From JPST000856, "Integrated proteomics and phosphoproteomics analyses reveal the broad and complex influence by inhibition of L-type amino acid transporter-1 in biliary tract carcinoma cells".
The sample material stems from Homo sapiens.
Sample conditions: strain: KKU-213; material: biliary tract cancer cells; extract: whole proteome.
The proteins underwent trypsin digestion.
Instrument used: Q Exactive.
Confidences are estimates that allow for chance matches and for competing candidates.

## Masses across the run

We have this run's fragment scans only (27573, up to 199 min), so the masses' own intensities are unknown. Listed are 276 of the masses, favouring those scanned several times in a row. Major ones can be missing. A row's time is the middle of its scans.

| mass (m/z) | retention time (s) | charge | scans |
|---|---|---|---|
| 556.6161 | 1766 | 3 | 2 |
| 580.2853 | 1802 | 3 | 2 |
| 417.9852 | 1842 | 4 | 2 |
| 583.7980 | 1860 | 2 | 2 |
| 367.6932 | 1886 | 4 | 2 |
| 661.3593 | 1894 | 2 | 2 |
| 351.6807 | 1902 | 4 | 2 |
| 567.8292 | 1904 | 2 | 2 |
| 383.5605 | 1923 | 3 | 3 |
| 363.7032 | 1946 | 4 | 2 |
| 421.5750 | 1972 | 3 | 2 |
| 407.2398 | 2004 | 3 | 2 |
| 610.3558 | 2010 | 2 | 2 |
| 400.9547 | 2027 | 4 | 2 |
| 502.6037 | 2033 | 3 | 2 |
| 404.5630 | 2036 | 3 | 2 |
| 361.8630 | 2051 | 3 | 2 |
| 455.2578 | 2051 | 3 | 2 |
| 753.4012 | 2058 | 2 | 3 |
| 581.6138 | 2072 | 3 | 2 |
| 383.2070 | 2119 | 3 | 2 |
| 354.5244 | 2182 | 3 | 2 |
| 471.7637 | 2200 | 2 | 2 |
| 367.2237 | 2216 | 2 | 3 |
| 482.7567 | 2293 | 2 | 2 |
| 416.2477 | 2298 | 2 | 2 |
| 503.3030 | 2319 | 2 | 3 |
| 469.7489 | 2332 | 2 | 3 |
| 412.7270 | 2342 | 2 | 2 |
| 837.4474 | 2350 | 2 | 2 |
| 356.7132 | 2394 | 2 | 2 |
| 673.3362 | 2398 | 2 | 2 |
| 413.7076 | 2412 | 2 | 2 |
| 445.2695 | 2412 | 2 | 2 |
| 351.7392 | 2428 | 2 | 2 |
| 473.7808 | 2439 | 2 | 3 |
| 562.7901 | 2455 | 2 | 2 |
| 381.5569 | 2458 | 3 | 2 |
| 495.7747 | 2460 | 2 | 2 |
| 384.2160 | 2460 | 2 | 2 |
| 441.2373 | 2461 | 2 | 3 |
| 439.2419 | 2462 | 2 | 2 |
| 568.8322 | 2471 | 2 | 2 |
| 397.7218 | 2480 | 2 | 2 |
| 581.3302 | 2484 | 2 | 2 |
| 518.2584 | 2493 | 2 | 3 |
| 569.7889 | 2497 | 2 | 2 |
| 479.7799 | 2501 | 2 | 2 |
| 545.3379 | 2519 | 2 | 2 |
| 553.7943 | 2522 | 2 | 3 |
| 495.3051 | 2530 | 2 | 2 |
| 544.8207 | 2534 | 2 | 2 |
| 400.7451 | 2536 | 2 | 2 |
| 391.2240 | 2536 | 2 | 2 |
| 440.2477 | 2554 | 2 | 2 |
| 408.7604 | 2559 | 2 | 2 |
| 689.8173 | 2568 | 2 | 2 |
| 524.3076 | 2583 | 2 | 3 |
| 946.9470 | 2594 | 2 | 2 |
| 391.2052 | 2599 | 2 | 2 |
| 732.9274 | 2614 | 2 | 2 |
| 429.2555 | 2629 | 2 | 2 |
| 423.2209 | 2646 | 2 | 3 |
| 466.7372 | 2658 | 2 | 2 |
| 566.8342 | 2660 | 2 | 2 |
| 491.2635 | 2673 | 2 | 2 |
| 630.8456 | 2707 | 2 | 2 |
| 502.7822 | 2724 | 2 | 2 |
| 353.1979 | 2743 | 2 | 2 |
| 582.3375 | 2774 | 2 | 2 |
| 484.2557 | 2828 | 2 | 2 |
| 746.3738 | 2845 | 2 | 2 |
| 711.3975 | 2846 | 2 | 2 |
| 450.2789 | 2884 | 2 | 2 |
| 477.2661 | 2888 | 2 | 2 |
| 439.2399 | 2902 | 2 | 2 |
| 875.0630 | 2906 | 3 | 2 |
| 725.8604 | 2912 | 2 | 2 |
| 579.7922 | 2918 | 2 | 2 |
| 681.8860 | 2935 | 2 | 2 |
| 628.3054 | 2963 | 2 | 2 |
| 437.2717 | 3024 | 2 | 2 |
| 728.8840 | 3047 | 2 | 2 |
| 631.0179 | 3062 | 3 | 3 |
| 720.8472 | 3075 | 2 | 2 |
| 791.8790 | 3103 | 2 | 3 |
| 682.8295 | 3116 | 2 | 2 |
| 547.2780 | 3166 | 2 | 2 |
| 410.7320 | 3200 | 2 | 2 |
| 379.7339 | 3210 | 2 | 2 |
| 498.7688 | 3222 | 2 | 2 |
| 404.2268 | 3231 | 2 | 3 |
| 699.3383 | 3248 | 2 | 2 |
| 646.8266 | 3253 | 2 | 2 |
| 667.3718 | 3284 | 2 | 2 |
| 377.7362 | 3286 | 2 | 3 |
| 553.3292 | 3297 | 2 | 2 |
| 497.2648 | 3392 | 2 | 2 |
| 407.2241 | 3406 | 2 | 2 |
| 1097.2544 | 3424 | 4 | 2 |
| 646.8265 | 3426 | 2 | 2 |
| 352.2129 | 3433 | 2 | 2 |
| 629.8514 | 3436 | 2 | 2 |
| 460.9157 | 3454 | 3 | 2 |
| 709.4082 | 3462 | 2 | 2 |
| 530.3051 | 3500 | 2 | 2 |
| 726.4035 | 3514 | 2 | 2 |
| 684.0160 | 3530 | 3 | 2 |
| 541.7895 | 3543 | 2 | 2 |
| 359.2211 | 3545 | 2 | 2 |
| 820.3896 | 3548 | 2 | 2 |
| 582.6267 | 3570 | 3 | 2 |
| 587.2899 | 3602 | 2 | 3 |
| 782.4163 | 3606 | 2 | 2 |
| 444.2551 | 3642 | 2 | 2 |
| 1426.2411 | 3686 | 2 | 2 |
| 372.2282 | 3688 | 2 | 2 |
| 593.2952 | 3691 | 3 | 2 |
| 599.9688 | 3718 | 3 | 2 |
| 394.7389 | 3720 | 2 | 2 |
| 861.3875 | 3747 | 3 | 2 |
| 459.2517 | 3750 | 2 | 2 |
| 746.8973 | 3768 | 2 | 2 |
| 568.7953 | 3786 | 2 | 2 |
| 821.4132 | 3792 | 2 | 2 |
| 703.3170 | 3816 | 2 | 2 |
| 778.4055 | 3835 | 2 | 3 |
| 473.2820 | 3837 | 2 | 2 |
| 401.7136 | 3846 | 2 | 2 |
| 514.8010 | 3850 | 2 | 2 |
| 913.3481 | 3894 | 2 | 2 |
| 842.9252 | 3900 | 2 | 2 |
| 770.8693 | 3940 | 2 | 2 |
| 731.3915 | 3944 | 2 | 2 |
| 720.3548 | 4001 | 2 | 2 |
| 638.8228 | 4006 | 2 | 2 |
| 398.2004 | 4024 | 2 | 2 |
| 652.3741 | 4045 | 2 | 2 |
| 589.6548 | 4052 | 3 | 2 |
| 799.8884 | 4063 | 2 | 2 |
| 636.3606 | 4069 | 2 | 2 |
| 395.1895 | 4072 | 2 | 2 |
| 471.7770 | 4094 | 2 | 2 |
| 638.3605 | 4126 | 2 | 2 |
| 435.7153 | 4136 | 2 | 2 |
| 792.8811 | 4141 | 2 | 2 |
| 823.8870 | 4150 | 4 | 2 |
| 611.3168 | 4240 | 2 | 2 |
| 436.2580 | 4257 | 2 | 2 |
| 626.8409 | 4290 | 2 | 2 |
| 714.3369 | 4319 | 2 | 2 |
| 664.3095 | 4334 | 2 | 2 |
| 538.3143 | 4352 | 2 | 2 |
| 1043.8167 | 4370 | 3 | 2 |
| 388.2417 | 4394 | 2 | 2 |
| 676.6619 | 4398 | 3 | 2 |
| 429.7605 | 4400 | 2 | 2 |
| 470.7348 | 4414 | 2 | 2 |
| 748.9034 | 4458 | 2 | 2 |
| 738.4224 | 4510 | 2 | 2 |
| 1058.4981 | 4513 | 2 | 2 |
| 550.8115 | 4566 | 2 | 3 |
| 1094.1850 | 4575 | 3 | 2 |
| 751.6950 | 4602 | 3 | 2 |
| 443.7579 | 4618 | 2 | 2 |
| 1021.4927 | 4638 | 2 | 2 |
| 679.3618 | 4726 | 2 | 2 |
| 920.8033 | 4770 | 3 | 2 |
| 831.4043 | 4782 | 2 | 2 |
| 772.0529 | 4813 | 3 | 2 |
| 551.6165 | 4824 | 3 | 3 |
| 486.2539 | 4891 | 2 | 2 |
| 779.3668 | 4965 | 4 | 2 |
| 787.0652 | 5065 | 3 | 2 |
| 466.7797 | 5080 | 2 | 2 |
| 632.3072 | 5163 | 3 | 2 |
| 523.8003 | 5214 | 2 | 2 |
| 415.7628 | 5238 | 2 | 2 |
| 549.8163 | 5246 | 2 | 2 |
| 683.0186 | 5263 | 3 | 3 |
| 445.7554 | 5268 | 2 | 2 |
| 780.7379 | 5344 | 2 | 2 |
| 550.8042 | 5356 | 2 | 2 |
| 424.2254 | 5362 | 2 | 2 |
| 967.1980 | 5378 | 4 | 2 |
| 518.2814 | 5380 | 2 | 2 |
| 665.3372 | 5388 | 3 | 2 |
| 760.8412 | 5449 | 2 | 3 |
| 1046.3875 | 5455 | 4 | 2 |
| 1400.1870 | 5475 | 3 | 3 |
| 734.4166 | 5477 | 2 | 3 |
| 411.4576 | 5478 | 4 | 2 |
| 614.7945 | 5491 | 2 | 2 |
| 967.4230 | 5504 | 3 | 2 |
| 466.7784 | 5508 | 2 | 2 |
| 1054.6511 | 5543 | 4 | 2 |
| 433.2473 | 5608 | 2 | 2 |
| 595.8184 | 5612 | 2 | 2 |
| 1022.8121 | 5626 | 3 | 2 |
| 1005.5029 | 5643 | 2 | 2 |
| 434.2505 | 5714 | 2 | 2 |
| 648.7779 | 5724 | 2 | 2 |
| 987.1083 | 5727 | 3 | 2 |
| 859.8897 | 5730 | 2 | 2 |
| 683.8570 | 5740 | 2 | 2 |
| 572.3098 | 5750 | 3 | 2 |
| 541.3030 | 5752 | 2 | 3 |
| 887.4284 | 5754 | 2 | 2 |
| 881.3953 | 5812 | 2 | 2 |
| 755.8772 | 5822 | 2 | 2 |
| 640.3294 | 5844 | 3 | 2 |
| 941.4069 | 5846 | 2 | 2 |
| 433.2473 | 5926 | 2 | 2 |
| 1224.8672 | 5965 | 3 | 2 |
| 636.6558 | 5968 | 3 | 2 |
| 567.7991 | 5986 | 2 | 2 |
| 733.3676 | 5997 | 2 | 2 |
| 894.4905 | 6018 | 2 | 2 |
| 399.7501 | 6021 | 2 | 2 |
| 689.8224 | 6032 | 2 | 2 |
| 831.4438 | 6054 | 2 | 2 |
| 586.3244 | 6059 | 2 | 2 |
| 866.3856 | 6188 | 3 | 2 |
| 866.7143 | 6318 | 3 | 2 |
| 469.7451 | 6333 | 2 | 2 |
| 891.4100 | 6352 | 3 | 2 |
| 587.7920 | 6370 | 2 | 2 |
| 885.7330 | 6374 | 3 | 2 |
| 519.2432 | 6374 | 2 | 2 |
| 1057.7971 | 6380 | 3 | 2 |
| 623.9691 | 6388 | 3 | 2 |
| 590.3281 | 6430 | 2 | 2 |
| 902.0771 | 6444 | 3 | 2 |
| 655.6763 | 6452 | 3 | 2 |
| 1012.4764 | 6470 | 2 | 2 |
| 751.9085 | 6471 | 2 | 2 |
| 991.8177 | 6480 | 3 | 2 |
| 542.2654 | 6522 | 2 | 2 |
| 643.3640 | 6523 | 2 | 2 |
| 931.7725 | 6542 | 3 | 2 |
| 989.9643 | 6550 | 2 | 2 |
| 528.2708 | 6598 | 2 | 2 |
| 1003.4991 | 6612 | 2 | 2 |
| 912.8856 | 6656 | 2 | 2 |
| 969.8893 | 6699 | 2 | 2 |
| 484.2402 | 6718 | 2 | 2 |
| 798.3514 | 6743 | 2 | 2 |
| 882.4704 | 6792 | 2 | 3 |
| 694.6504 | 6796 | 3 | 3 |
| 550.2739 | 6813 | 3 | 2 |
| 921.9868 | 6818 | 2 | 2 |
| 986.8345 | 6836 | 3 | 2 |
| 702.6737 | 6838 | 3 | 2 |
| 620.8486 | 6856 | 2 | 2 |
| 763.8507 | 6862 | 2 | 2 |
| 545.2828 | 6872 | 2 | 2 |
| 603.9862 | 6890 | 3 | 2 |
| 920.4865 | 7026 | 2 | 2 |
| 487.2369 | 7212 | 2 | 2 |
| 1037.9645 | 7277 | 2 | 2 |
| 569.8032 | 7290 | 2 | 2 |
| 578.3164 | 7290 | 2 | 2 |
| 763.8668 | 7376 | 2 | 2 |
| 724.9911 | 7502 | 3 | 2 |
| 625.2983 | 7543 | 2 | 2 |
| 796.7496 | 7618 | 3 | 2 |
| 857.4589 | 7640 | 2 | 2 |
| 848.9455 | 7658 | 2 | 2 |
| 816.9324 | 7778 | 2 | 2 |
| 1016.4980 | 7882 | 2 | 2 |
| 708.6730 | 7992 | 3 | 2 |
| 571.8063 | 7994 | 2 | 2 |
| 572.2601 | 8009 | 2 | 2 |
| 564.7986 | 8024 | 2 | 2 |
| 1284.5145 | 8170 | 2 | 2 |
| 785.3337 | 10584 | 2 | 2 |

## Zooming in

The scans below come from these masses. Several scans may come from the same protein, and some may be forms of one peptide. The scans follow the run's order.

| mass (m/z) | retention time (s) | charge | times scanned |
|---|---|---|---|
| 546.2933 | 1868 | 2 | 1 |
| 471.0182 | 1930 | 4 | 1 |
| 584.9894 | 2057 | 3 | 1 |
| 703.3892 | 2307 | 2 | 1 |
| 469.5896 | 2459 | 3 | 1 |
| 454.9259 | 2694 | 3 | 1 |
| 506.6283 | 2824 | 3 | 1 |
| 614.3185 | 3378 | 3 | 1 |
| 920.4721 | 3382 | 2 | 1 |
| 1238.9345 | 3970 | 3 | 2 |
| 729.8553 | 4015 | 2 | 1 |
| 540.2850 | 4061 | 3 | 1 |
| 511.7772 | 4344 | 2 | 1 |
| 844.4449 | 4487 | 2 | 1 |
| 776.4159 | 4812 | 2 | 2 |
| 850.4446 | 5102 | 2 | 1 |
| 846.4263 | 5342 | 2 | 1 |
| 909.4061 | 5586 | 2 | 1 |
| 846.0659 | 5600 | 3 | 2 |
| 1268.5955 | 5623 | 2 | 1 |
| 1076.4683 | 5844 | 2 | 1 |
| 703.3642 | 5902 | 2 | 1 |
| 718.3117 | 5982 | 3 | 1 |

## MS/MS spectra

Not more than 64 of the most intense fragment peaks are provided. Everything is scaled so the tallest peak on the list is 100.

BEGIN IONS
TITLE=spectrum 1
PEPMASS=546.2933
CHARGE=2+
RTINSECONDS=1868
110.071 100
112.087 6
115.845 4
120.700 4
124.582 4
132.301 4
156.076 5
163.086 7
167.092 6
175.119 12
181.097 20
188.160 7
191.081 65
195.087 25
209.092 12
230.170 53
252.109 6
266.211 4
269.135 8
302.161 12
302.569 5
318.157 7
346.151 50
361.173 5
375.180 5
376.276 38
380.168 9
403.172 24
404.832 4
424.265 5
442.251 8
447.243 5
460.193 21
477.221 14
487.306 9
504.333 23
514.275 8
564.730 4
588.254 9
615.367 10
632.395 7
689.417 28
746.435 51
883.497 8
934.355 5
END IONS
Fragment matches: [(376.276, "y1"), (504.333, "y2"), (632.395, "y3"), (689.417, "y4"), (746.435, "y5"), (403.172, "b4"), (460.193, "b5"), (588.254, "b6"), (487.306, "y2-NH3"), (615.367, "y3-NH3"), (230.170, "intact tag")]
Leading candidate: (ac)-MATGGQQK(tmt)
Match confidence: 0.90
Protein: Solute carrier family 25 member 33 (SLC25A33, Q9BSK2)

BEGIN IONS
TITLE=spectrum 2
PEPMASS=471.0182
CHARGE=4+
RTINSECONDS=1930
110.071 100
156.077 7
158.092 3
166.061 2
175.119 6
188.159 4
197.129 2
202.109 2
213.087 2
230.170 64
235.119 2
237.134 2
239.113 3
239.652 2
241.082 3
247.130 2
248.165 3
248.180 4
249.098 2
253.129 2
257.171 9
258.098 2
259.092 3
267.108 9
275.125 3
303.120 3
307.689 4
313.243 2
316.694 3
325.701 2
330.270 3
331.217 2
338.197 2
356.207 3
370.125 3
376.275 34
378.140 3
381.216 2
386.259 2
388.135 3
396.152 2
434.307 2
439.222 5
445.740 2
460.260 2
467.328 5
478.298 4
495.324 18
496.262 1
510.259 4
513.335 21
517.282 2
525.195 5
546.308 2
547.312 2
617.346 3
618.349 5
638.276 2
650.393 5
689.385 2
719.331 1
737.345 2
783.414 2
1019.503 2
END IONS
Fragment matches: [(376.275, "y1"), (513.335, "y2"), (257.171, "y2 2+"), (650.393, "y3"), (325.701, "y3 2+"), (495.324, "b2"), (248.165, "b2 2+"), (316.694, "b3 2+"), (381.216, "b4 2+"), (445.740, "b5 2+"), (1019.503, "b6"), (510.259, "b6 2+"), (478.298, "b2-NH3"), (239.652, "b2-NH3 2+"), (307.689, "b3-H2O 2+"), (330.270, "a1"), (467.328, "a2"), (237.134, "int VH"), (239.113, "int HE-CO"), (241.082, "int EE-H2O"), (247.130, "int HH-CO"), (249.098, "int HE-H2O"), (259.092, "int EE"), (267.108, "int HE"), (275.125, "int HH"), (370.125, "int EEE-H2O"), (378.140, "int HEE-H2O"), (388.135, "int EEE"), (396.152, "int HEE"), (525.195, "int HEEE"), (110.071, "imm H"), (230.170, "intact tag")]
Leading candidate: K(tmt)HHEEEIVHHK(tmt)
Match confidence: 0.70
Lower-ranked matches: (tmt)-KHHEEEIVHHK(tmt), 0.25
Too few site-determining ions to place the modification firmly.
Protein: ATPase inhibitor, mitochondrial (ATP5IF1, Q9UII2)

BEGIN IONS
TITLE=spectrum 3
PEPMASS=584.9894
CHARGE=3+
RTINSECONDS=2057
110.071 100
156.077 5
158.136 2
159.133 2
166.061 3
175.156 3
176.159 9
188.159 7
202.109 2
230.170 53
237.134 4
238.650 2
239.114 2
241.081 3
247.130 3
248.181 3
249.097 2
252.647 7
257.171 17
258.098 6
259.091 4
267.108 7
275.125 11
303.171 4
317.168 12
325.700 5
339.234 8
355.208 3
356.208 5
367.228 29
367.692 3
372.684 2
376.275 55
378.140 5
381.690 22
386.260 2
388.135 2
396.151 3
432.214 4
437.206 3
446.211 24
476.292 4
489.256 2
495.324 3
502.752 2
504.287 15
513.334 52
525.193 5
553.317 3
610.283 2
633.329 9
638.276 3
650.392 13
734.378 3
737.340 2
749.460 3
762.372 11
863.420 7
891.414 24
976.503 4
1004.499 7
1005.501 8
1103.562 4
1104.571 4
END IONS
Fragment matches: [(376.275, "y1"), (513.334, "y2"), (257.171, "y2 2+"), (650.392, "y3"), (325.700, "y3 2+"), (749.460, "y4"), (367.228, "b1"), (504.287, "b2"), (252.647, "b2 2+"), (633.329, "b3"), (317.168, "b3 2+"), (762.372, "b4"), (381.690, "b4 2+"), (891.414, "b5"), (446.211, "b5 2+"), (1004.499, "b6"), (502.752, "b6 2+"), (1103.562, "b7"), (495.324, "y2-H2O"), (372.684, "b4-H2O 2+"), (437.206, "b5-H2O 2+"), (339.234, "a1"), (476.292, "a2"), (734.378, "a4"), (863.420, "a5"), (976.503, "a6"), (237.134, "int VH"), (239.114, "int HE-CO"), (241.081, "int EE-H2O"), (247.130, "int HH-CO"), (249.097, "int HE-H2O"), (259.091, "int EE"), (267.108, "int HE"), (275.125, "int HH"), (378.140, "int HEE-H2O"), (388.135, "int EEE"), (396.151, "int HEE"), (525.193, "int HEEE"), (110.071, "imm H"), (230.170, "intact tag"), (1005.501, "b6 13C"), (1104.571, "b7 13C")]
Leading candidate: (tmt)-HHEEEIVHHK(tmt)
Match confidence: 0.99
Protein: ATPase inhibitor, mitochondrial (ATP5IF1, Q9UII2)

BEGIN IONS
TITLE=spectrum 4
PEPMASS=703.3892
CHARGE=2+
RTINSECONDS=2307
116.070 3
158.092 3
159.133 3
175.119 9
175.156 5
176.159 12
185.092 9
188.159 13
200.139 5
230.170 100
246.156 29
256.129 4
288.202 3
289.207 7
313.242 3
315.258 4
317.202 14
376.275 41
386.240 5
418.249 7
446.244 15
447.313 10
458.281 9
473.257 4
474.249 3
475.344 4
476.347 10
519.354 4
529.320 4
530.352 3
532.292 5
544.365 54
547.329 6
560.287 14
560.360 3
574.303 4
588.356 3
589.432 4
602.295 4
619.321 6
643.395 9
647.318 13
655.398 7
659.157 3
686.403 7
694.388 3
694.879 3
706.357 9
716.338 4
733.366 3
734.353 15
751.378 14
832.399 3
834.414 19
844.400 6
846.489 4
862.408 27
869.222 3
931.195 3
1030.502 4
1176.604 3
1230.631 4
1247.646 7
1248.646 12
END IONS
Fragment matches: [(376.275, "y1"), (447.313, "y2"), (544.365, "y3"), (846.489, "y6"), (317.202, "b1"), (446.244, "b2"), (560.287, "b3"), (647.318, "b4"), (734.353, "b5"), (862.408, "b6"), (1030.502, "b8"), (655.398, "y4-NH3"), (716.338, "b5-H2O"), (844.400, "b6-H2O"), (289.207, "a1"), (418.249, "a2"), (532.292, "a3"), (619.321, "a4"), (706.357, "a5"), (834.414, "a6"), (694.388, "precursor-H2O 2+"), (694.879, "precursor-NH3 2+"), (230.170, "intact tag")]
Leading candidate: (tmt)-SENSSQPAK(tmt)
Match confidence: 0.99
Protein: 28S rRNA (cytosine(4447)-C(5))-methyltransferase (NOP2, P46087)

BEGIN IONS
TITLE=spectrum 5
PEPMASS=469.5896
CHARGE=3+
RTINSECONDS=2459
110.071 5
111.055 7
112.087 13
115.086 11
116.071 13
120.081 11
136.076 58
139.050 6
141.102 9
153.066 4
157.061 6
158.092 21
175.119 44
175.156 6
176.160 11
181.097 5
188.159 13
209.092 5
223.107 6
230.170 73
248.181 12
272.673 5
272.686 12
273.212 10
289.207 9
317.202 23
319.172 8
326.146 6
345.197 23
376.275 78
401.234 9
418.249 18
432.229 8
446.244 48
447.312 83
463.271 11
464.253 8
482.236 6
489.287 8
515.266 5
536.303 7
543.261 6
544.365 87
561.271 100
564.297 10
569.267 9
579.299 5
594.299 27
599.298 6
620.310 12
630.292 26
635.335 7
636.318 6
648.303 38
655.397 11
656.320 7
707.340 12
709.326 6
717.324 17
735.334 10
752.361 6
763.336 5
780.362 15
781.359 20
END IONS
Compared with scan 4, the neutral mass is about 0.98 Da heavier. The peaks in common include that scan's b1, b2, y1, y2 and y3. Shifted by that mass: scan 4's b3 to 561.271, b4 to 648.303, b5 to 735.334.
Fragment matches: [(376.275, "y1"), (447.312, "y2"), (544.365, "y3"), (272.686, "y3 2+"), (317.202, "b1"), (446.244, "b2"), (561.271, "b3"), (648.303, "b4"), (735.334, "b5"), (655.397, "y4-NH3"), (543.261, "b3-H2O"), (630.292, "b4-H2O"), (717.324, "b5-H2O"), (289.207, "a1"), (418.249, "a2"), (620.310, "a4"), (707.340, "a5"), (230.170, "intact tag")]
Leading candidate: (tmt)-SEN(deam)SSQPAK(tmt)
Match confidence: 0.99
Protein: 28S rRNA (cytosine(4447)-C(5))-methyltransferase (NOP2, P46087)

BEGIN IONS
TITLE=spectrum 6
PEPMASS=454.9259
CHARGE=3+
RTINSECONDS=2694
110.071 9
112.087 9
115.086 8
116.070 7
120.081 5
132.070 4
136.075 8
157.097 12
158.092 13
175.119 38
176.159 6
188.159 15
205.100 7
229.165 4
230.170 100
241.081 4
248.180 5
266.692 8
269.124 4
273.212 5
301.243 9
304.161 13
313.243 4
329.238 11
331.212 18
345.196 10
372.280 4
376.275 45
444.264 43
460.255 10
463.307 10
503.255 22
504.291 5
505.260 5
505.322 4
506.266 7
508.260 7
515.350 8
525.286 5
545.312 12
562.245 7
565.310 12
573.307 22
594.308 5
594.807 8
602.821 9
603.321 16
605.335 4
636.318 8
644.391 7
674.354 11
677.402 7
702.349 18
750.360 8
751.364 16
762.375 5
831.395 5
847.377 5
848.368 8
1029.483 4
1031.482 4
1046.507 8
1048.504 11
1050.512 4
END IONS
Fragment matches: [(376.275, "y1"), (266.692, "y2 2+"), (331.212, "y3 2+"), (460.255, "y5 2+"), (329.238, "b1"), (444.264, "b2"), (573.307, "b3"), (702.349, "b4"), (831.395, "b5"), (515.350, "y2-NH3"), (644.391, "y3-NH3"), (301.243, "a1"), (545.312, "a3"), (674.354, "a4"), (112.087, "imm R-NH3"), (230.170, "intact tag")]
Leading candidate: (tmt)-VDEEERK(tmt)
Match confidence: 0.99
Protein: Poly(A)-specific ribonuclease PARN (PARN, O95453)

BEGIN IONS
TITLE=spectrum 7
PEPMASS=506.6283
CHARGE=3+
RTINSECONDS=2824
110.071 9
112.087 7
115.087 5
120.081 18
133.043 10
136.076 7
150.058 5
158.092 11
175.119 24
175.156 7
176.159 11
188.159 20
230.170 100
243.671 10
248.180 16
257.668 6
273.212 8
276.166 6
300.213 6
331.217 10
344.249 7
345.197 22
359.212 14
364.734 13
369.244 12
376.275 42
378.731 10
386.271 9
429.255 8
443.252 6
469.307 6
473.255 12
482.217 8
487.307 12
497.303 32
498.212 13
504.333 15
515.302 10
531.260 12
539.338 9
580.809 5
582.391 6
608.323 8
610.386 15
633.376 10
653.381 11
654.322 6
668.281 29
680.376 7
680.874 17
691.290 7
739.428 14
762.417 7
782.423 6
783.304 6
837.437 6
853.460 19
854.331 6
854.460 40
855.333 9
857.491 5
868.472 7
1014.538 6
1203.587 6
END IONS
Fragment matches: [(376.275, "y1"), (504.333, "y2"), (633.376, "y3"), (762.417, "y4"), (386.271, "b1"), (257.668, "b2 2+"), (378.731, "b4 2+"), (443.252, "b5 2+"), (1014.538, "b6"), (487.307, "y2-NH3"), (497.303, "b2-NH3"), (610.386, "b3-NH3"), (739.428, "b4-NH3"), (868.472, "b5-NH3"), (112.087, "imm R-NH3"), (230.170, "intact tag")]
Leading candidate: (tmt)-RQLEEEQK(tmt)
Match confidence: 0.98
Protein: Symplekin (SYMPK, Q92797)

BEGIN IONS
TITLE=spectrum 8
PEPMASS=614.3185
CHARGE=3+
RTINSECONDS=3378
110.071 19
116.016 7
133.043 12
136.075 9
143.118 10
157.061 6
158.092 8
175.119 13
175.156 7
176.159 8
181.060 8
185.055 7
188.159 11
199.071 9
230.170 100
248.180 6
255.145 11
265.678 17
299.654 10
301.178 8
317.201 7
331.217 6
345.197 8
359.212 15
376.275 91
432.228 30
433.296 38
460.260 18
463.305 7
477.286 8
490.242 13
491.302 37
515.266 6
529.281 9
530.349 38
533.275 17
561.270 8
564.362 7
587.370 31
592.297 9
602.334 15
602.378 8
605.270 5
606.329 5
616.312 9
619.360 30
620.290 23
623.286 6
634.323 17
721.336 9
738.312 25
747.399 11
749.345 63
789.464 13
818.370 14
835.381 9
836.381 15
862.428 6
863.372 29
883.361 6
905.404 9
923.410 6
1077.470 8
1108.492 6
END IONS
Fragment matches: [(376.275, "y1"), (491.302, "y2"), (619.360, "y3"), (789.464, "y5"), (317.201, "b1"), (432.228, "b2"), (533.275, "b3"), (634.323, "b4"), (749.345, "b5"), (836.381, "b6"), (923.410, "b7"), (1108.492, "b9"), (602.334, "y3-NH3"), (301.178, "y3-H2O 2+"), (515.266, "b3-H2O"), (616.312, "b4-H2O"), (818.370, "b6-H2O"), (905.404, "b7-H2O"), (606.329, "a4"), (230.170, "intact tag")]
Leading candidate: (tmt)-SDTTDSSQGLQDK(tmt) at M+1
Match confidence: 0.99
Protein: Zinc finger C3H1 domain-containing protein (ZFC3H1, O60293)

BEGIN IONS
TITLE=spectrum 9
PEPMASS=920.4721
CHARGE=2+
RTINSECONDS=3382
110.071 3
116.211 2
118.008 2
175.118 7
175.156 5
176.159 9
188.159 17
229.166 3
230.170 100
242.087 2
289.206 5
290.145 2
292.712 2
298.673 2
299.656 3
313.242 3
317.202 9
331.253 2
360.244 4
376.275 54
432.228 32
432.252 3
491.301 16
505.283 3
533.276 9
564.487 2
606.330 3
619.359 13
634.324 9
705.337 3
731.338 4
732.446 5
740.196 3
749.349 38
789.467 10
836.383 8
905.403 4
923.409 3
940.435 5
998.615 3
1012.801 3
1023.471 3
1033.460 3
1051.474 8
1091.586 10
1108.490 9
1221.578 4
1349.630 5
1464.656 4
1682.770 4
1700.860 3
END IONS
Fragment matches: [(376.275, "y1"), (491.301, "y2"), (619.359, "y3"), (732.446, "y4"), (789.467, "y5"), (1091.586, "y8"), (317.202, "b1"), (432.228, "b2"), (533.276, "b3"), (634.324, "b4"), (749.349, "b5"), (836.383, "b6"), (923.409, "b7"), (1051.474, "b8"), (1108.490, "b9"), (1221.578, "b10"), (1349.630, "b11"), (1464.656, "b12"), (731.338, "b5-H2O"), (905.403, "b7-H2O"), (1033.460, "b8-H2O"), (289.206, "a1"), (505.283, "a3"), (606.330, "a4"), (1023.471, "a8"), (230.170, "intact tag")]
Leading candidate: (tmt)-SDTTDSSQGLQDK(tmt)
Match confidence: 0.99
Protein: Zinc finger C3H1 domain-containing protein (ZFC3H1, O60293)

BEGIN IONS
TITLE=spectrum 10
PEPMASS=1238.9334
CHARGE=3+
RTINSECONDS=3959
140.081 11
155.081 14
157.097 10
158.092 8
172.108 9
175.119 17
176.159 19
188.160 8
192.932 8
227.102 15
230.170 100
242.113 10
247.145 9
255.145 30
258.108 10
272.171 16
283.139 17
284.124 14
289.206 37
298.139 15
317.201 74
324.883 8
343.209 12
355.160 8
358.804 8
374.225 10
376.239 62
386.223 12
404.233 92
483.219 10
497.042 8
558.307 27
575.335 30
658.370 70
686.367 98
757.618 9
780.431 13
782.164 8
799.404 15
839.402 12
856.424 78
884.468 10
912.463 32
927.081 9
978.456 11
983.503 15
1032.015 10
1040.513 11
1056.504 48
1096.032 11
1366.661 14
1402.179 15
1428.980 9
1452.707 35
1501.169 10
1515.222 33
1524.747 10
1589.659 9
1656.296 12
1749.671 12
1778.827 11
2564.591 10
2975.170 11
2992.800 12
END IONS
Fragment matches: [(175.119, "y1"), (272.171, "y2"), (343.209, "y3"), (172.108, "y3 2+"), (799.404, "y8"), (856.424, "y9"), (1056.504, "y11"), (1452.707, "y15"), (1032.015, "y21 2+"), (1515.222, "y31 2+"), (317.201, "b1"), (404.233, "b2"), (558.307, "b4"), (686.367, "b5"), (912.463, "b7"), (983.503, "b8"), (1040.513, "b9"), (158.092, "y1-NH3"), (255.145, "y2-NH3"), (839.402, "y9-NH3"), (386.223, "b2-H2O"), (289.206, "a1"), (376.239, "a2"), (658.370, "a5"), (884.468, "a7"), (155.081, "int PG"), (227.102, "int PE"), (242.113, "int SPG"), (258.108, "int EAG"), (283.139, "int PGQ"), (284.124, "int GPE"), (298.139, "int PEA"), (355.160, "int QPE"), (230.170, "intact tag")]
Leading candidate: (tmt)-SSPGQPEAGPEGAQ(deam)ERPSQAAPAVEAEGPGSSQAPR
Match confidence: 0.35
Lower-ranked matches: (tmt)-SSPGQPEAGPEGAQERPSQAAPAVEAEGPGSSQAPR at M+1, 0.35; (tmt)-SSPGQPEAGPEGAQERPSQ(deam)AAPAVEAEGPGSSQAPR, 0.05
Protein: Alpha-taxilin (TXLNA, P40222), if the peptide is right

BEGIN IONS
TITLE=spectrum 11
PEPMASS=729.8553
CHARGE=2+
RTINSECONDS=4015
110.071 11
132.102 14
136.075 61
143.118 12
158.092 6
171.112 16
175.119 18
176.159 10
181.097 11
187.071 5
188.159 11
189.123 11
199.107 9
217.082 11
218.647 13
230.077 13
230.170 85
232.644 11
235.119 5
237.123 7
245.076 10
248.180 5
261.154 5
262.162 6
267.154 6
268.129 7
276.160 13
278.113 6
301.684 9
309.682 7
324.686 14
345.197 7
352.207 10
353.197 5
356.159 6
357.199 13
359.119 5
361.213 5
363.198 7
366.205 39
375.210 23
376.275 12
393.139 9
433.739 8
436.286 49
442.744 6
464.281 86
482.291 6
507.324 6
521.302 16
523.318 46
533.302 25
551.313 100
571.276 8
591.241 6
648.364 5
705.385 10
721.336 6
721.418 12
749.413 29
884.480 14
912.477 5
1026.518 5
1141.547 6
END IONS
Fragment matches: [(132.102, "y1"), (189.123, "y2"), (464.281, "b2"), (551.313, "b3"), (648.364, "b4"), (749.413, "b5"), (375.210, "b5 2+"), (912.477, "b6"), (1026.518, "b7"), (1141.547, "b8"), (571.276, "b8 2+"), (171.112, "y2-H2O"), (533.302, "b3-H2O"), (366.205, "b5-H2O 2+"), (436.286, "a2"), (523.318, "a3"), (721.418, "a5"), (884.480, "a6"), (721.336, "precursor-NH3 2+"), (181.097, "int PT-H2O"), (187.071, "int EG"), (199.107, "int PT"), (217.082, "int DE-CO"), (230.077, "int ND"), (245.076, "int DE"), (278.113, "int YN"), (359.119, "int NDE"), (393.139, "int YND"), (591.241, "int PTYND"), (110.071, "imm H"), (136.075, "imm Y"), (230.170, "intact tag")]
Leading candidate: (tmt)-PHSPTYNDEGL
Match confidence: 0.99
Protein: Ubiquinol-cytochrome c reductase complex assembly factor 1 (UQCC1, Q9NVA1)

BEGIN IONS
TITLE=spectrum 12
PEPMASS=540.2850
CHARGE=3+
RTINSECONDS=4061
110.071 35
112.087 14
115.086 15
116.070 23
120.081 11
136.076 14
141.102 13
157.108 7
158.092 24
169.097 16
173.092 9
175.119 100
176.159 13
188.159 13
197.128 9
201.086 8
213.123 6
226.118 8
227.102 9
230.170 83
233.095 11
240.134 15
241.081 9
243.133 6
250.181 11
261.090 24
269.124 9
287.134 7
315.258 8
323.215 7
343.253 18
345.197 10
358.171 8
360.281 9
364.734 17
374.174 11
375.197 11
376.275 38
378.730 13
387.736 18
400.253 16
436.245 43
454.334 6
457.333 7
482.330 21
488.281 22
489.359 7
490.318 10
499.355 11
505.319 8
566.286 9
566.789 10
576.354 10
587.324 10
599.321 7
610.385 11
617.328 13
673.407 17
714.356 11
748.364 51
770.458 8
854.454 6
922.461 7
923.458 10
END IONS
Fragment matches: [(175.119, "y1"), (375.197, "y3"), (488.281, "y4"), (617.328, "y5"), (748.364, "y6"), (343.253, "b1"), (499.355, "b2"), (250.181, "b2 2+"), (378.730, "b4 2+"), (436.245, "b5 2+"), (566.286, "b7 2+"), (157.108, "y1-H2O"), (158.092, "y1-NH3"), (287.134, "y2-NH3"), (358.171, "y3-NH3"), (482.330, "b2-NH3"), (610.385, "b3-NH3"), (854.454, "b5-NH3"), (714.356, "b10-NH3 2+"), (315.258, "a1"), (374.174, "int MEL"), (112.087, "imm R-NH3"), (230.170, "intact tag"), (566.789, "b7 2+ 13C")]
Leading candidate: (tmt)-LRQEN(deam)MELAER
Match confidence: 0.99
Protein: Alpha-taxilin (TXLNA, P40222)

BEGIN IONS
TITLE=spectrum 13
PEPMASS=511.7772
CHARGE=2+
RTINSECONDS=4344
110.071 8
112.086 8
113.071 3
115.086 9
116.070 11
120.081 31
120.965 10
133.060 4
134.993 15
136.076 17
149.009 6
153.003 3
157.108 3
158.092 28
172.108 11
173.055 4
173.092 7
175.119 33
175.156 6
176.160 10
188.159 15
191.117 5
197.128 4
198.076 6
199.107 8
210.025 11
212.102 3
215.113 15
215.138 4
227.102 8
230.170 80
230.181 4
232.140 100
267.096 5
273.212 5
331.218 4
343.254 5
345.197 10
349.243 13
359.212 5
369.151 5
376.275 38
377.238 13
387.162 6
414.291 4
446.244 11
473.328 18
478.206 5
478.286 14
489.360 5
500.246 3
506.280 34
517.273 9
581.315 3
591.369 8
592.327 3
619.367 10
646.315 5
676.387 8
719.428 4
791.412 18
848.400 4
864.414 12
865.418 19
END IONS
Fragment matches: [(175.119, "y1"), (232.140, "y2"), (517.273, "y5"), (646.315, "y6"), (377.238, "b1"), (506.280, "b2"), (619.367, "b3"), (676.387, "b4"), (791.412, "b5"), (157.108, "y1-H2O"), (158.092, "y1-NH3"), (215.113, "y2-NH3"), (387.162, "y4-NH3"), (500.246, "y5-NH3"), (349.243, "a1"), (478.286, "a2"), (591.369, "a3"), (173.055, "int GD"), (112.086, "imm R-NH3"), (120.081, "imm F"), (230.170, "intact tag")]
Leading candidate: (tmt)-FELGDGR
Match confidence: 0.99
Protein: Cyclin-dependent kinase 11B (CDK11B, P21127) (or a close relative)

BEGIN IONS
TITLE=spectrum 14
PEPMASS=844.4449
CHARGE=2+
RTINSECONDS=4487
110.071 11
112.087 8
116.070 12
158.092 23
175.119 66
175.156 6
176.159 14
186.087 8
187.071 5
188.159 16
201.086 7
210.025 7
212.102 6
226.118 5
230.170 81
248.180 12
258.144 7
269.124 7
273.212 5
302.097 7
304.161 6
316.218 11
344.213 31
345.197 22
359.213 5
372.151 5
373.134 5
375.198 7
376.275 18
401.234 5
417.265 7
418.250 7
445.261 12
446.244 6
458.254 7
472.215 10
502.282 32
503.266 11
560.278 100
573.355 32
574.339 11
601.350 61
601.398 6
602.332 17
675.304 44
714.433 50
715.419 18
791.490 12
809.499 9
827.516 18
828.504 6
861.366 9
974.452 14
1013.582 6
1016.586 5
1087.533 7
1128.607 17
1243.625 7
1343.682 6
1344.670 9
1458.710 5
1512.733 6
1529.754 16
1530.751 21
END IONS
Fragment matches: [(175.119, "y1"), (304.161, "y2"), (375.198, "y3"), (560.278, "y5"), (675.304, "y6"), (861.366, "y8"), (974.452, "y9"), (1087.533, "y10"), (1243.625, "y12"), (1344.670, "y13"), (344.213, "b1"), (445.261, "b2"), (502.282, "b3"), (601.350, "b4"), (714.433, "b5"), (827.516, "b6"), (1013.582, "b8"), (1128.607, "b9"), (158.092, "y1-NH3"), (472.215, "y4-NH3"), (316.218, "a1"), (417.265, "a2"), (573.355, "a4"), (186.087, "int AN"), (187.071, "int AN(deam)"), (201.086, "int AE"), (258.144, "int TGV"), (302.097, "int AN(deam)D"), (372.151, "int DANA"), (373.134, "int AN(deam)DA"), (112.087, "imm R-NH3"), (230.170, "intact tag")]
Leading candidate: (tmt)-NTGVILAN(deam)DANAER
Match confidence: 0.99
Protein: 28S rRNA (cytosine(4447)-C(5))-methyltransferase (NOP2, P46087)

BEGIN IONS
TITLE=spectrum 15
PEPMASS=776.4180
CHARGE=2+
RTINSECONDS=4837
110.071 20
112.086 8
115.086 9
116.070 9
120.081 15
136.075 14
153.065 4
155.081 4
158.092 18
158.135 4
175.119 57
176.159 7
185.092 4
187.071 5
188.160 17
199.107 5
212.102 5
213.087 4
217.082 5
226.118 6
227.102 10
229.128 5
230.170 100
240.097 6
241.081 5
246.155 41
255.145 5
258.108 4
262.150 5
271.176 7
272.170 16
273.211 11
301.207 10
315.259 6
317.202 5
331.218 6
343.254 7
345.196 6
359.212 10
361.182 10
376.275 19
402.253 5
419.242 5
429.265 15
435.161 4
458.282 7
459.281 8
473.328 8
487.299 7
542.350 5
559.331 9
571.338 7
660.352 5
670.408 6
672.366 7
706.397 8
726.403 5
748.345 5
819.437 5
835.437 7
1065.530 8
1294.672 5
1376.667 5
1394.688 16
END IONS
Fragment matches: none
Leading candidate: no reliable match

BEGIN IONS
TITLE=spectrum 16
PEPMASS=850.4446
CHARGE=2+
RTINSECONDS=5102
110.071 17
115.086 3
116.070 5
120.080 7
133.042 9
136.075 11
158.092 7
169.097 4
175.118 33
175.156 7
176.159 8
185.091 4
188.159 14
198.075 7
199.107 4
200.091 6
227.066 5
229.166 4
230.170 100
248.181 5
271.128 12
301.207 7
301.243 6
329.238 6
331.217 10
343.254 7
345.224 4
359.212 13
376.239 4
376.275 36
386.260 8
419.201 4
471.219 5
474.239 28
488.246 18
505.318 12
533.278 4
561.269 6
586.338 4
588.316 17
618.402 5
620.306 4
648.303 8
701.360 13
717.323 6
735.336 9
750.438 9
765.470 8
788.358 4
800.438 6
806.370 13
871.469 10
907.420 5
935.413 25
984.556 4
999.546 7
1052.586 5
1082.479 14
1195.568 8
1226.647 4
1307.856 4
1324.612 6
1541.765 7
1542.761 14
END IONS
Fragment matches: [(376.275, "y1"), (505.318, "y2"), (618.402, "y3"), (765.470, "y4"), (1052.586, "y7"), (1226.647, "y9"), (359.212, "b1"), (474.239, "b2"), (561.269, "b3"), (648.303, "b4"), (735.336, "b5"), (806.370, "b6"), (935.413, "b7"), (1082.479, "b8"), (1195.568, "b9"), (1324.612, "b10"), (717.323, "b5-H2O"), (788.358, "b6-H2O"), (331.217, "a1"), (533.278, "a3"), (620.306, "a4"), (907.420, "a7"), (120.080, "imm F"), (230.170, "intact tag")]
Leading candidate: (tmt)-EDSSSAEFLEK(tmt)
Match confidence: 0.99
Protein: Sorting nexin-1 (SNX1, Q13596)

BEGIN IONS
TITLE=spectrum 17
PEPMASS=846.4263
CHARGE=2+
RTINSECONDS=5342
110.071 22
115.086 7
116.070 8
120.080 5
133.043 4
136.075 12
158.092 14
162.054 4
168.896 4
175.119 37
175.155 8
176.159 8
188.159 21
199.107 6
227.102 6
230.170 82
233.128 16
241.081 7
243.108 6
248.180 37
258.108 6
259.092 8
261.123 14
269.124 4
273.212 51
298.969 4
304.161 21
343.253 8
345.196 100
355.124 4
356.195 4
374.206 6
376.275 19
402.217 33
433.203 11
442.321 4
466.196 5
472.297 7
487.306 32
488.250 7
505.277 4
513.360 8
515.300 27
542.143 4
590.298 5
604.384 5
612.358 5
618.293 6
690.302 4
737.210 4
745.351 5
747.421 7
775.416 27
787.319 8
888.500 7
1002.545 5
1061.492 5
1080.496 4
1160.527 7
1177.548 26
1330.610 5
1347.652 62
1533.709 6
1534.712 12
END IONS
Fragment matches: [(175.119, "y1"), (304.161, "y2"), (433.203, "y3"), (690.302, "y5"), (1080.496, "y8"), (1177.548, "y9"), (1347.652, "y11"), (345.196, "b1"), (402.217, "b2"), (515.300, "b3"), (612.358, "b4"), (775.416, "b5"), (888.500, "b6"), (1002.545, "b7"), (158.092, "y1-NH3"), (787.319, "y6-NH3"), (1160.527, "y9-NH3"), (487.306, "a3"), (747.421, "a5"), (233.128, "int PY-CO"), (241.081, "int EE-H2O"), (243.108, "int NQ"), (258.108, "int QE"), (259.092, "int EE"), (261.123, "int PY"), (356.195, "int LNQ"), (374.206, "int IPY"), (488.250, "int PYLN"), (745.351, "int PYLNQE"), (136.075, "imm Y"), (230.170, "intact tag")]
Leading candidate: (tmt)-N(deam)GIPYLNQEEER
Match confidence: 0.99
Protein: Poly(A)-specific ribonuclease PARN (PARN, O95453)

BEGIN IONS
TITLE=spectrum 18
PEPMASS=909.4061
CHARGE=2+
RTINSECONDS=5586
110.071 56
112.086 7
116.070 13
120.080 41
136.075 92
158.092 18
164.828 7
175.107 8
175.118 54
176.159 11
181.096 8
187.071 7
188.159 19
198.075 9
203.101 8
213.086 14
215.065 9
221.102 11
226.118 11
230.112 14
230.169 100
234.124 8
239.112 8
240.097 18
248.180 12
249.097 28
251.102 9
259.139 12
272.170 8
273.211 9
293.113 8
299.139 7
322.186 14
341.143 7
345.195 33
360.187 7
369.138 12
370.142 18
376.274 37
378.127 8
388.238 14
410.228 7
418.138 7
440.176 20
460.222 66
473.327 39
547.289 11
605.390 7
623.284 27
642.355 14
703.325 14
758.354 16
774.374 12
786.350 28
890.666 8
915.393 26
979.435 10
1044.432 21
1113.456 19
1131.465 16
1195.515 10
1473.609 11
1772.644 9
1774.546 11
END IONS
Fragment matches: [(175.118, "y1"), (774.374, "y6"), (1195.515, "y9"), (1473.609, "y11"), (345.195, "b1"), (460.222, "b2"), (623.284, "b3"), (786.350, "b4"), (915.393, "b5"), (1044.432, "b6"), (1131.465, "b7"), (158.092, "y1-NH3"), (259.139, "y2-NH3"), (360.187, "y3-NH3"), (1113.456, "b7-H2O"), (758.354, "a4"), (175.107, "int TT-CO"), (203.101, "int TT"), (251.102, "int SY"), (293.113, "int YE"), (112.086, "imm R-NH3"), (120.080, "imm F"), (136.075, "imm Y"), (230.169, "intact tag")]
Leading candidate: (tmt)-DDYYEESYFTTR
Match confidence: 0.99
Protein: Emerin (EMD, P50402)

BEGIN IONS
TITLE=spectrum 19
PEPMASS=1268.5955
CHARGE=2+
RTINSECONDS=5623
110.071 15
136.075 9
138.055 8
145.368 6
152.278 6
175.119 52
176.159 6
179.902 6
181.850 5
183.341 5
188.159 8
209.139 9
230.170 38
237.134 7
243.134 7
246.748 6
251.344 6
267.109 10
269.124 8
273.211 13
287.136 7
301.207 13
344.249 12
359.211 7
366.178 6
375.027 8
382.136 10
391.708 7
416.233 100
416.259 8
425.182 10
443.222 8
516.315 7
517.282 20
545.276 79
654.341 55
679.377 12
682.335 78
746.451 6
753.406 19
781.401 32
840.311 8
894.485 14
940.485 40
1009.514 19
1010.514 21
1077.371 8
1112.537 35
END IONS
Fragment matches: [(175.119, "y1"), (516.315, "y4"), (679.377, "y5"), (940.485, "y7"), (1112.537, "y9"), (301.207, "b1"), (416.233, "b2"), (545.276, "b3"), (682.335, "b4"), (781.401, "b5"), (894.485, "b6"), (1009.514, "b7"), (287.136, "y2-NH3"), (273.211, "a1"), (517.282, "a3"), (654.341, "a4"), (753.406, "a5"), (209.139, "int HV-CO"), (237.134, "int HV"), (243.134, "int IE"), (267.109, "int EH"), (366.178, "int EHV"), (382.136, "int DEH"), (425.182, "int NFY"), (110.071, "imm H"), (136.075, "imm Y"), (230.170, "intact tag"), (1010.514, "b7 13C")]
Leading candidate: (tmt)-ADEHVIDQGDDGDNFYVIER
Match confidence: 0.99
Protein: cAMP-dependent protein kinase type II-alpha regulatory subunit (PRKAR2A, P13861)

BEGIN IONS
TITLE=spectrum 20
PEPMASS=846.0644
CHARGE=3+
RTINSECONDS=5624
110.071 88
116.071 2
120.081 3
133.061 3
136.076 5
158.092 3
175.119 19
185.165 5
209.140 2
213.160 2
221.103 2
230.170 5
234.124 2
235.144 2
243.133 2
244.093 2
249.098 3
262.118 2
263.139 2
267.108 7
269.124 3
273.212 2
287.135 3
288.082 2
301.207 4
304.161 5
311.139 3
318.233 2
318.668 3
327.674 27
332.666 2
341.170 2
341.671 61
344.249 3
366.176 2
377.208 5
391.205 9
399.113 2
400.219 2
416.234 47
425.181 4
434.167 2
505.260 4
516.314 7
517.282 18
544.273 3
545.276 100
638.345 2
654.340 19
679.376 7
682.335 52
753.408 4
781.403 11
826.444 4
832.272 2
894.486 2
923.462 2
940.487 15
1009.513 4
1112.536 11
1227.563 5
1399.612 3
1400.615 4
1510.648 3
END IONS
Same neutral mass as scan 19, at another charge and at about the same time. Shared peaks include scan 19's b5, b6, b7, y1, y4, y5, y7 and y9.
Fragment matches: [(175.119, "y1"), (304.161, "y2"), (516.314, "y4"), (679.376, "y5"), (826.444, "y6"), (940.487, "y7"), (1112.536, "y9"), (1227.563, "y10"), (1399.612, "y12"), (301.207, "b1"), (416.234, "b2"), (545.276, "b3"), (682.335, "b4"), (341.671, "b4 2+"), (781.403, "b5"), (391.205, "b5 2+"), (894.486, "b6"), (1009.513, "b7"), (505.260, "b7 2+"), (158.092, "y1-NH3"), (287.135, "y2-NH3"), (400.219, "y3-NH3"), (923.462, "y7-NH3"), (1510.648, "y13-NH3"), (332.666, "b4-H2O 2+"), (273.212, "a1"), (517.282, "a3"), (654.340, "a4"), (753.408, "a5"), (185.165, "int VI-CO"), (213.160, "int VI"), (234.124, "int NF-CO"), (235.144, "int YV-CO"), (243.133, "int IE"), (244.093, "int DQ"), (249.098, "int EH-H2O"), (262.118, "int NF"), (263.139, "int YV"), (267.108, "int EH"), (288.082, "int GDD"), (311.139, "int FY"), (366.176, "int EHV"), (425.181, "int NFY"), (434.167, "int GDNF"), (110.071, "imm H"), (120.081, "imm F"), (136.076, "imm Y"), (230.170, "intact tag"), (1400.615, "y12 13C")]
Leading candidate: (tmt)-ADEHVIDQGDDGDNFYVIER
Match confidence: 0.99
Protein: cAMP-dependent protein kinase type II-alpha regulatory subunit (PRKAR2A, P13861)

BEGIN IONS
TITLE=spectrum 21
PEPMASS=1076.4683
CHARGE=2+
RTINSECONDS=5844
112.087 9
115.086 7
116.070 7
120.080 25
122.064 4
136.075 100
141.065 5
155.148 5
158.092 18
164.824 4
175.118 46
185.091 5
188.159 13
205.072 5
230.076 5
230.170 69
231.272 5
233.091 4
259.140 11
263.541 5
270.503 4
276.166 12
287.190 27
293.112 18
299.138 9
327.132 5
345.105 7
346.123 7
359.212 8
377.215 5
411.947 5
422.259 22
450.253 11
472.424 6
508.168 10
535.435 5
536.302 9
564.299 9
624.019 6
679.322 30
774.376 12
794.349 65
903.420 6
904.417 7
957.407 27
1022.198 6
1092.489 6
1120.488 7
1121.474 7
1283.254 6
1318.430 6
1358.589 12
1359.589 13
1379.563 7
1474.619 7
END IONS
Compared with scan 18, this peptide measures about 334.12 Da heavier. The peaks in common include scan 18's y1 and y6. Moved by the same mass: scan 18's b1 to 679.322 (b4 here), b2 to 794.349 (b5 here), b3 to 957.407 (b6 here).
Fragment matches: [(175.118, "y1"), (276.166, "y2"), (377.215, "y3"), (774.376, "y6"), (903.420, "y7"), (1358.589, "y10"), (287.190, "b1"), (450.253, "b2"), (564.299, "b3"), (679.322, "b4"), (794.349, "b5"), (957.407, "b6"), (158.092, "y1-NH3"), (259.140, "y2-NH3"), (422.259, "a2"), (536.302, "a3"), (230.076, "int ND"), (293.112, "int YE"), (299.138, "int YY-CO"), (327.132, "int YY"), (345.105, "int NDD"), (346.123, "int EES"), (508.168, "int YNDD"), (112.087, "imm R-NH3"), (120.080, "imm F"), (136.075, "imm Y"), (230.170, "intact tag"), (904.417, "y7 13C"), (1359.589, "y10 13C")]
Leading candidate: (tmt)-GYNDDYYEESYFTTR
Match confidence: 0.99
Protein: Emerin (EMD, P50402)

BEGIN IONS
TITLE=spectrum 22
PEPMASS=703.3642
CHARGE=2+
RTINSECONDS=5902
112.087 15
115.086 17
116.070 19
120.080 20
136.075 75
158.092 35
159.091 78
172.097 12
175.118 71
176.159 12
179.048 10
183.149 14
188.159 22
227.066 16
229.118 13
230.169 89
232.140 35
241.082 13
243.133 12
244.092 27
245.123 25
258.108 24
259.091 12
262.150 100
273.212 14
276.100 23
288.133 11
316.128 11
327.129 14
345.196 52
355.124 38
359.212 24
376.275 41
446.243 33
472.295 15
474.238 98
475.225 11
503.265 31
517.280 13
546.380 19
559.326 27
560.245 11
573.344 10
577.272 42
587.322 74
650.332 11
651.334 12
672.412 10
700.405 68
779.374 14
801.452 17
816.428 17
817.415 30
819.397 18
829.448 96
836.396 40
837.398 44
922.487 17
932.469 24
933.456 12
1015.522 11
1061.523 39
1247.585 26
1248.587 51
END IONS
Fragment matches: [(175.118, "y1"), (262.150, "y2"), (577.272, "y4"), (819.397, "y6"), (1061.523, "y8"), (345.196, "b1"), (474.238, "b2"), (587.322, "b3"), (700.405, "b4"), (829.448, "b5"), (1015.522, "b6"), (158.092, "y1-NH3"), (245.123, "y2-NH3"), (560.245, "y4-NH3"), (446.243, "a2"), (559.326, "a3"), (672.412, "a4"), (801.452, "a5"), (243.133, "int EI"), (288.133, "int EW-CO"), (316.128, "int EW"), (112.087, "imm R-NH3"), (159.091, "imm W"), (230.169, "intact tag")]
Leading candidate: (tmt)-DEILEWESR
Match confidence: 0.99
Protein: Sorting nexin-1 (SNX1, Q13596)

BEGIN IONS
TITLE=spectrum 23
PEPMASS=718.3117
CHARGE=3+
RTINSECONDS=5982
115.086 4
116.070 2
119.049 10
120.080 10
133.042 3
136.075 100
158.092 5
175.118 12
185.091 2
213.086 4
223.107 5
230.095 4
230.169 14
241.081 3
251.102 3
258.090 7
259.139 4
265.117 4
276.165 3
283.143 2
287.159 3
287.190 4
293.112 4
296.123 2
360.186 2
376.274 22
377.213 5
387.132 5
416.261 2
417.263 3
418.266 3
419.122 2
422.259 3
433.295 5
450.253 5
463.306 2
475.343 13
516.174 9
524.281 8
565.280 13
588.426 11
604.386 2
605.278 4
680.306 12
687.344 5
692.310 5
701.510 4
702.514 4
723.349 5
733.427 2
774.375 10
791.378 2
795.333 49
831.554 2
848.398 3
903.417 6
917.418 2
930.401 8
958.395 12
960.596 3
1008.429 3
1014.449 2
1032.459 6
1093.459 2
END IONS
Compared with scan 21, the neutral mass is about 0.99 Da heavier. Recurring here: scan 21's b1, b2, y1, y2, y3, y6 and y7. Shifted by that mass: scan 21's b3 to 565.280, b4 to 680.306, b5 to 795.333, b6 to 958.395.
Fragment matches: [(175.118, "y1"), (276.165, "y2"), (377.213, "y3"), (524.281, "y4"), (687.344, "y5"), (774.375, "y6"), (903.417, "y7"), (1032.459, "y8"), (287.190, "b1"), (450.253, "b2"), (565.280, "b3"), (680.306, "b4"), (795.333, "b5"), (958.395, "b6"), (158.092, "y1-NH3"), (259.139, "y2-NH3"), (360.186, "y3-NH3"), (1014.449, "y8-H2O"), (422.259, "a2"), (930.401, "a6"), (223.107, "int SY-CO"), (251.102, "int SY"), (265.117, "int YE-CO"), (293.112, "int YE"), (120.080, "imm F"), (136.075, "imm Y"), (230.169, "intact tag")]
Leading candidate: (tmt)-GYN(deam)DDYYEESYFTTR
Match confidence: 0.99
Protein: Emerin (EMD, P50402)

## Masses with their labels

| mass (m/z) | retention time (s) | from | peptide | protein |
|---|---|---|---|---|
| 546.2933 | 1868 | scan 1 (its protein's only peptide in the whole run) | (ac)-MATGGQQK(tmt) | SLC25A33 (rests on one peptide) |
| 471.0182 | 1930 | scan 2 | K(tmt)HHEEEIVHHK(tmt) (site uncertain) | ATP5IF1 |
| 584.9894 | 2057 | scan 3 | (tmt)-HHEEEIVHHK(tmt) | ATP5IF1 |
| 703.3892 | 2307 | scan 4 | (tmt)-SENSSQPAK(tmt) | NOP2 |
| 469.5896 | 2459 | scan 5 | (tmt)-SEN(deam)SSQPAK(tmt) | NOP2 |
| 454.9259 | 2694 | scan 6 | (tmt)-VDEEERK(tmt) | PARN |
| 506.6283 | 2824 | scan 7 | (tmt)-RQLEEEQK(tmt) | SYMPK |
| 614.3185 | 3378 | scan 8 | (tmt)-SDTTDSSQGLQDK(tmt) at M+1 | ZFC3H1 |
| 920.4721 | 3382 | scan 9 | (tmt)-SDTTDSSQGLQDK(tmt) | ZFC3H1 |
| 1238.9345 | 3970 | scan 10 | (tmt)-SSPGQPEAGPEGAQ(deam)ERPSQAAPAVEAEGPGSSQAPR (only a guess) | TXLNA, if the peptide is right |
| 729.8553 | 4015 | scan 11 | (tmt)-PHSPTYNDEGL | UQCC1 |
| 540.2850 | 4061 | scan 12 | (tmt)-LRQEN(deam)MELAER | TXLNA |
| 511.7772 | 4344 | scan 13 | (tmt)-FELGDGR | CDK11B (or a close relative) |
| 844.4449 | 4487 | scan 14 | (tmt)-NTGVILAN(deam)DANAER | NOP2 |
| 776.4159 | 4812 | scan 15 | unknown | - |
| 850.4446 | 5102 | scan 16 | (tmt)-EDSSSAEFLEK(tmt) | SNX1 |
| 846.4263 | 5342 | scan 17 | (tmt)-N(deam)GIPYLNQEEER | PARN |
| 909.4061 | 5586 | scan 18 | (tmt)-DDYYEESYFTTR | EMD |
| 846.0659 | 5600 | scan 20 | (tmt)-ADEHVIDQGDDGDNFYVIER | PRKAR2A |
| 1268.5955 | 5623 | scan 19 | (tmt)-ADEHVIDQGDDGDNFYVIER | PRKAR2A |
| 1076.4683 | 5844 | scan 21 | (tmt)-GYNDDYYEESYFTTR | EMD |
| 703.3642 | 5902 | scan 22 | (tmt)-DEILEWESR | SNX1 |
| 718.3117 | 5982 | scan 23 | (tmt)-GYN(deam)DDYYEESYFTTR | EMD |

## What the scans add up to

- Scans 2 and 3: 2 peptides of ATPase inhibitor, mitochondrial (ATP5IF1, Q9UII2). These scans cover residues 72-82 of its 106 residues.
- Scans 4, 5 and 14: 2 peptides of 28S rRNA (cytosine(4447)-C(5))-methyltransferase (NOP2, P46087). These scans cover residues 408-421 and 616-624 of its 812 residues.
- Scans 6 and 17: 2 peptides of Poly(A)-specific ribonuclease PARN (PARN, O95453). These scans cover residues 129-140 and 244-250 of its 639 residues.
- Scans 16 and 22: 2 peptides of Sorting nexin-1 (SNX1, Q13596). These scans cover residues 227-237 and 451-459 of its 522 residues.
- Scans 18, 21 and 23: 2 peptides of Emerin (EMD, P50402). These scans cover residues 89-103 of its 254 residues.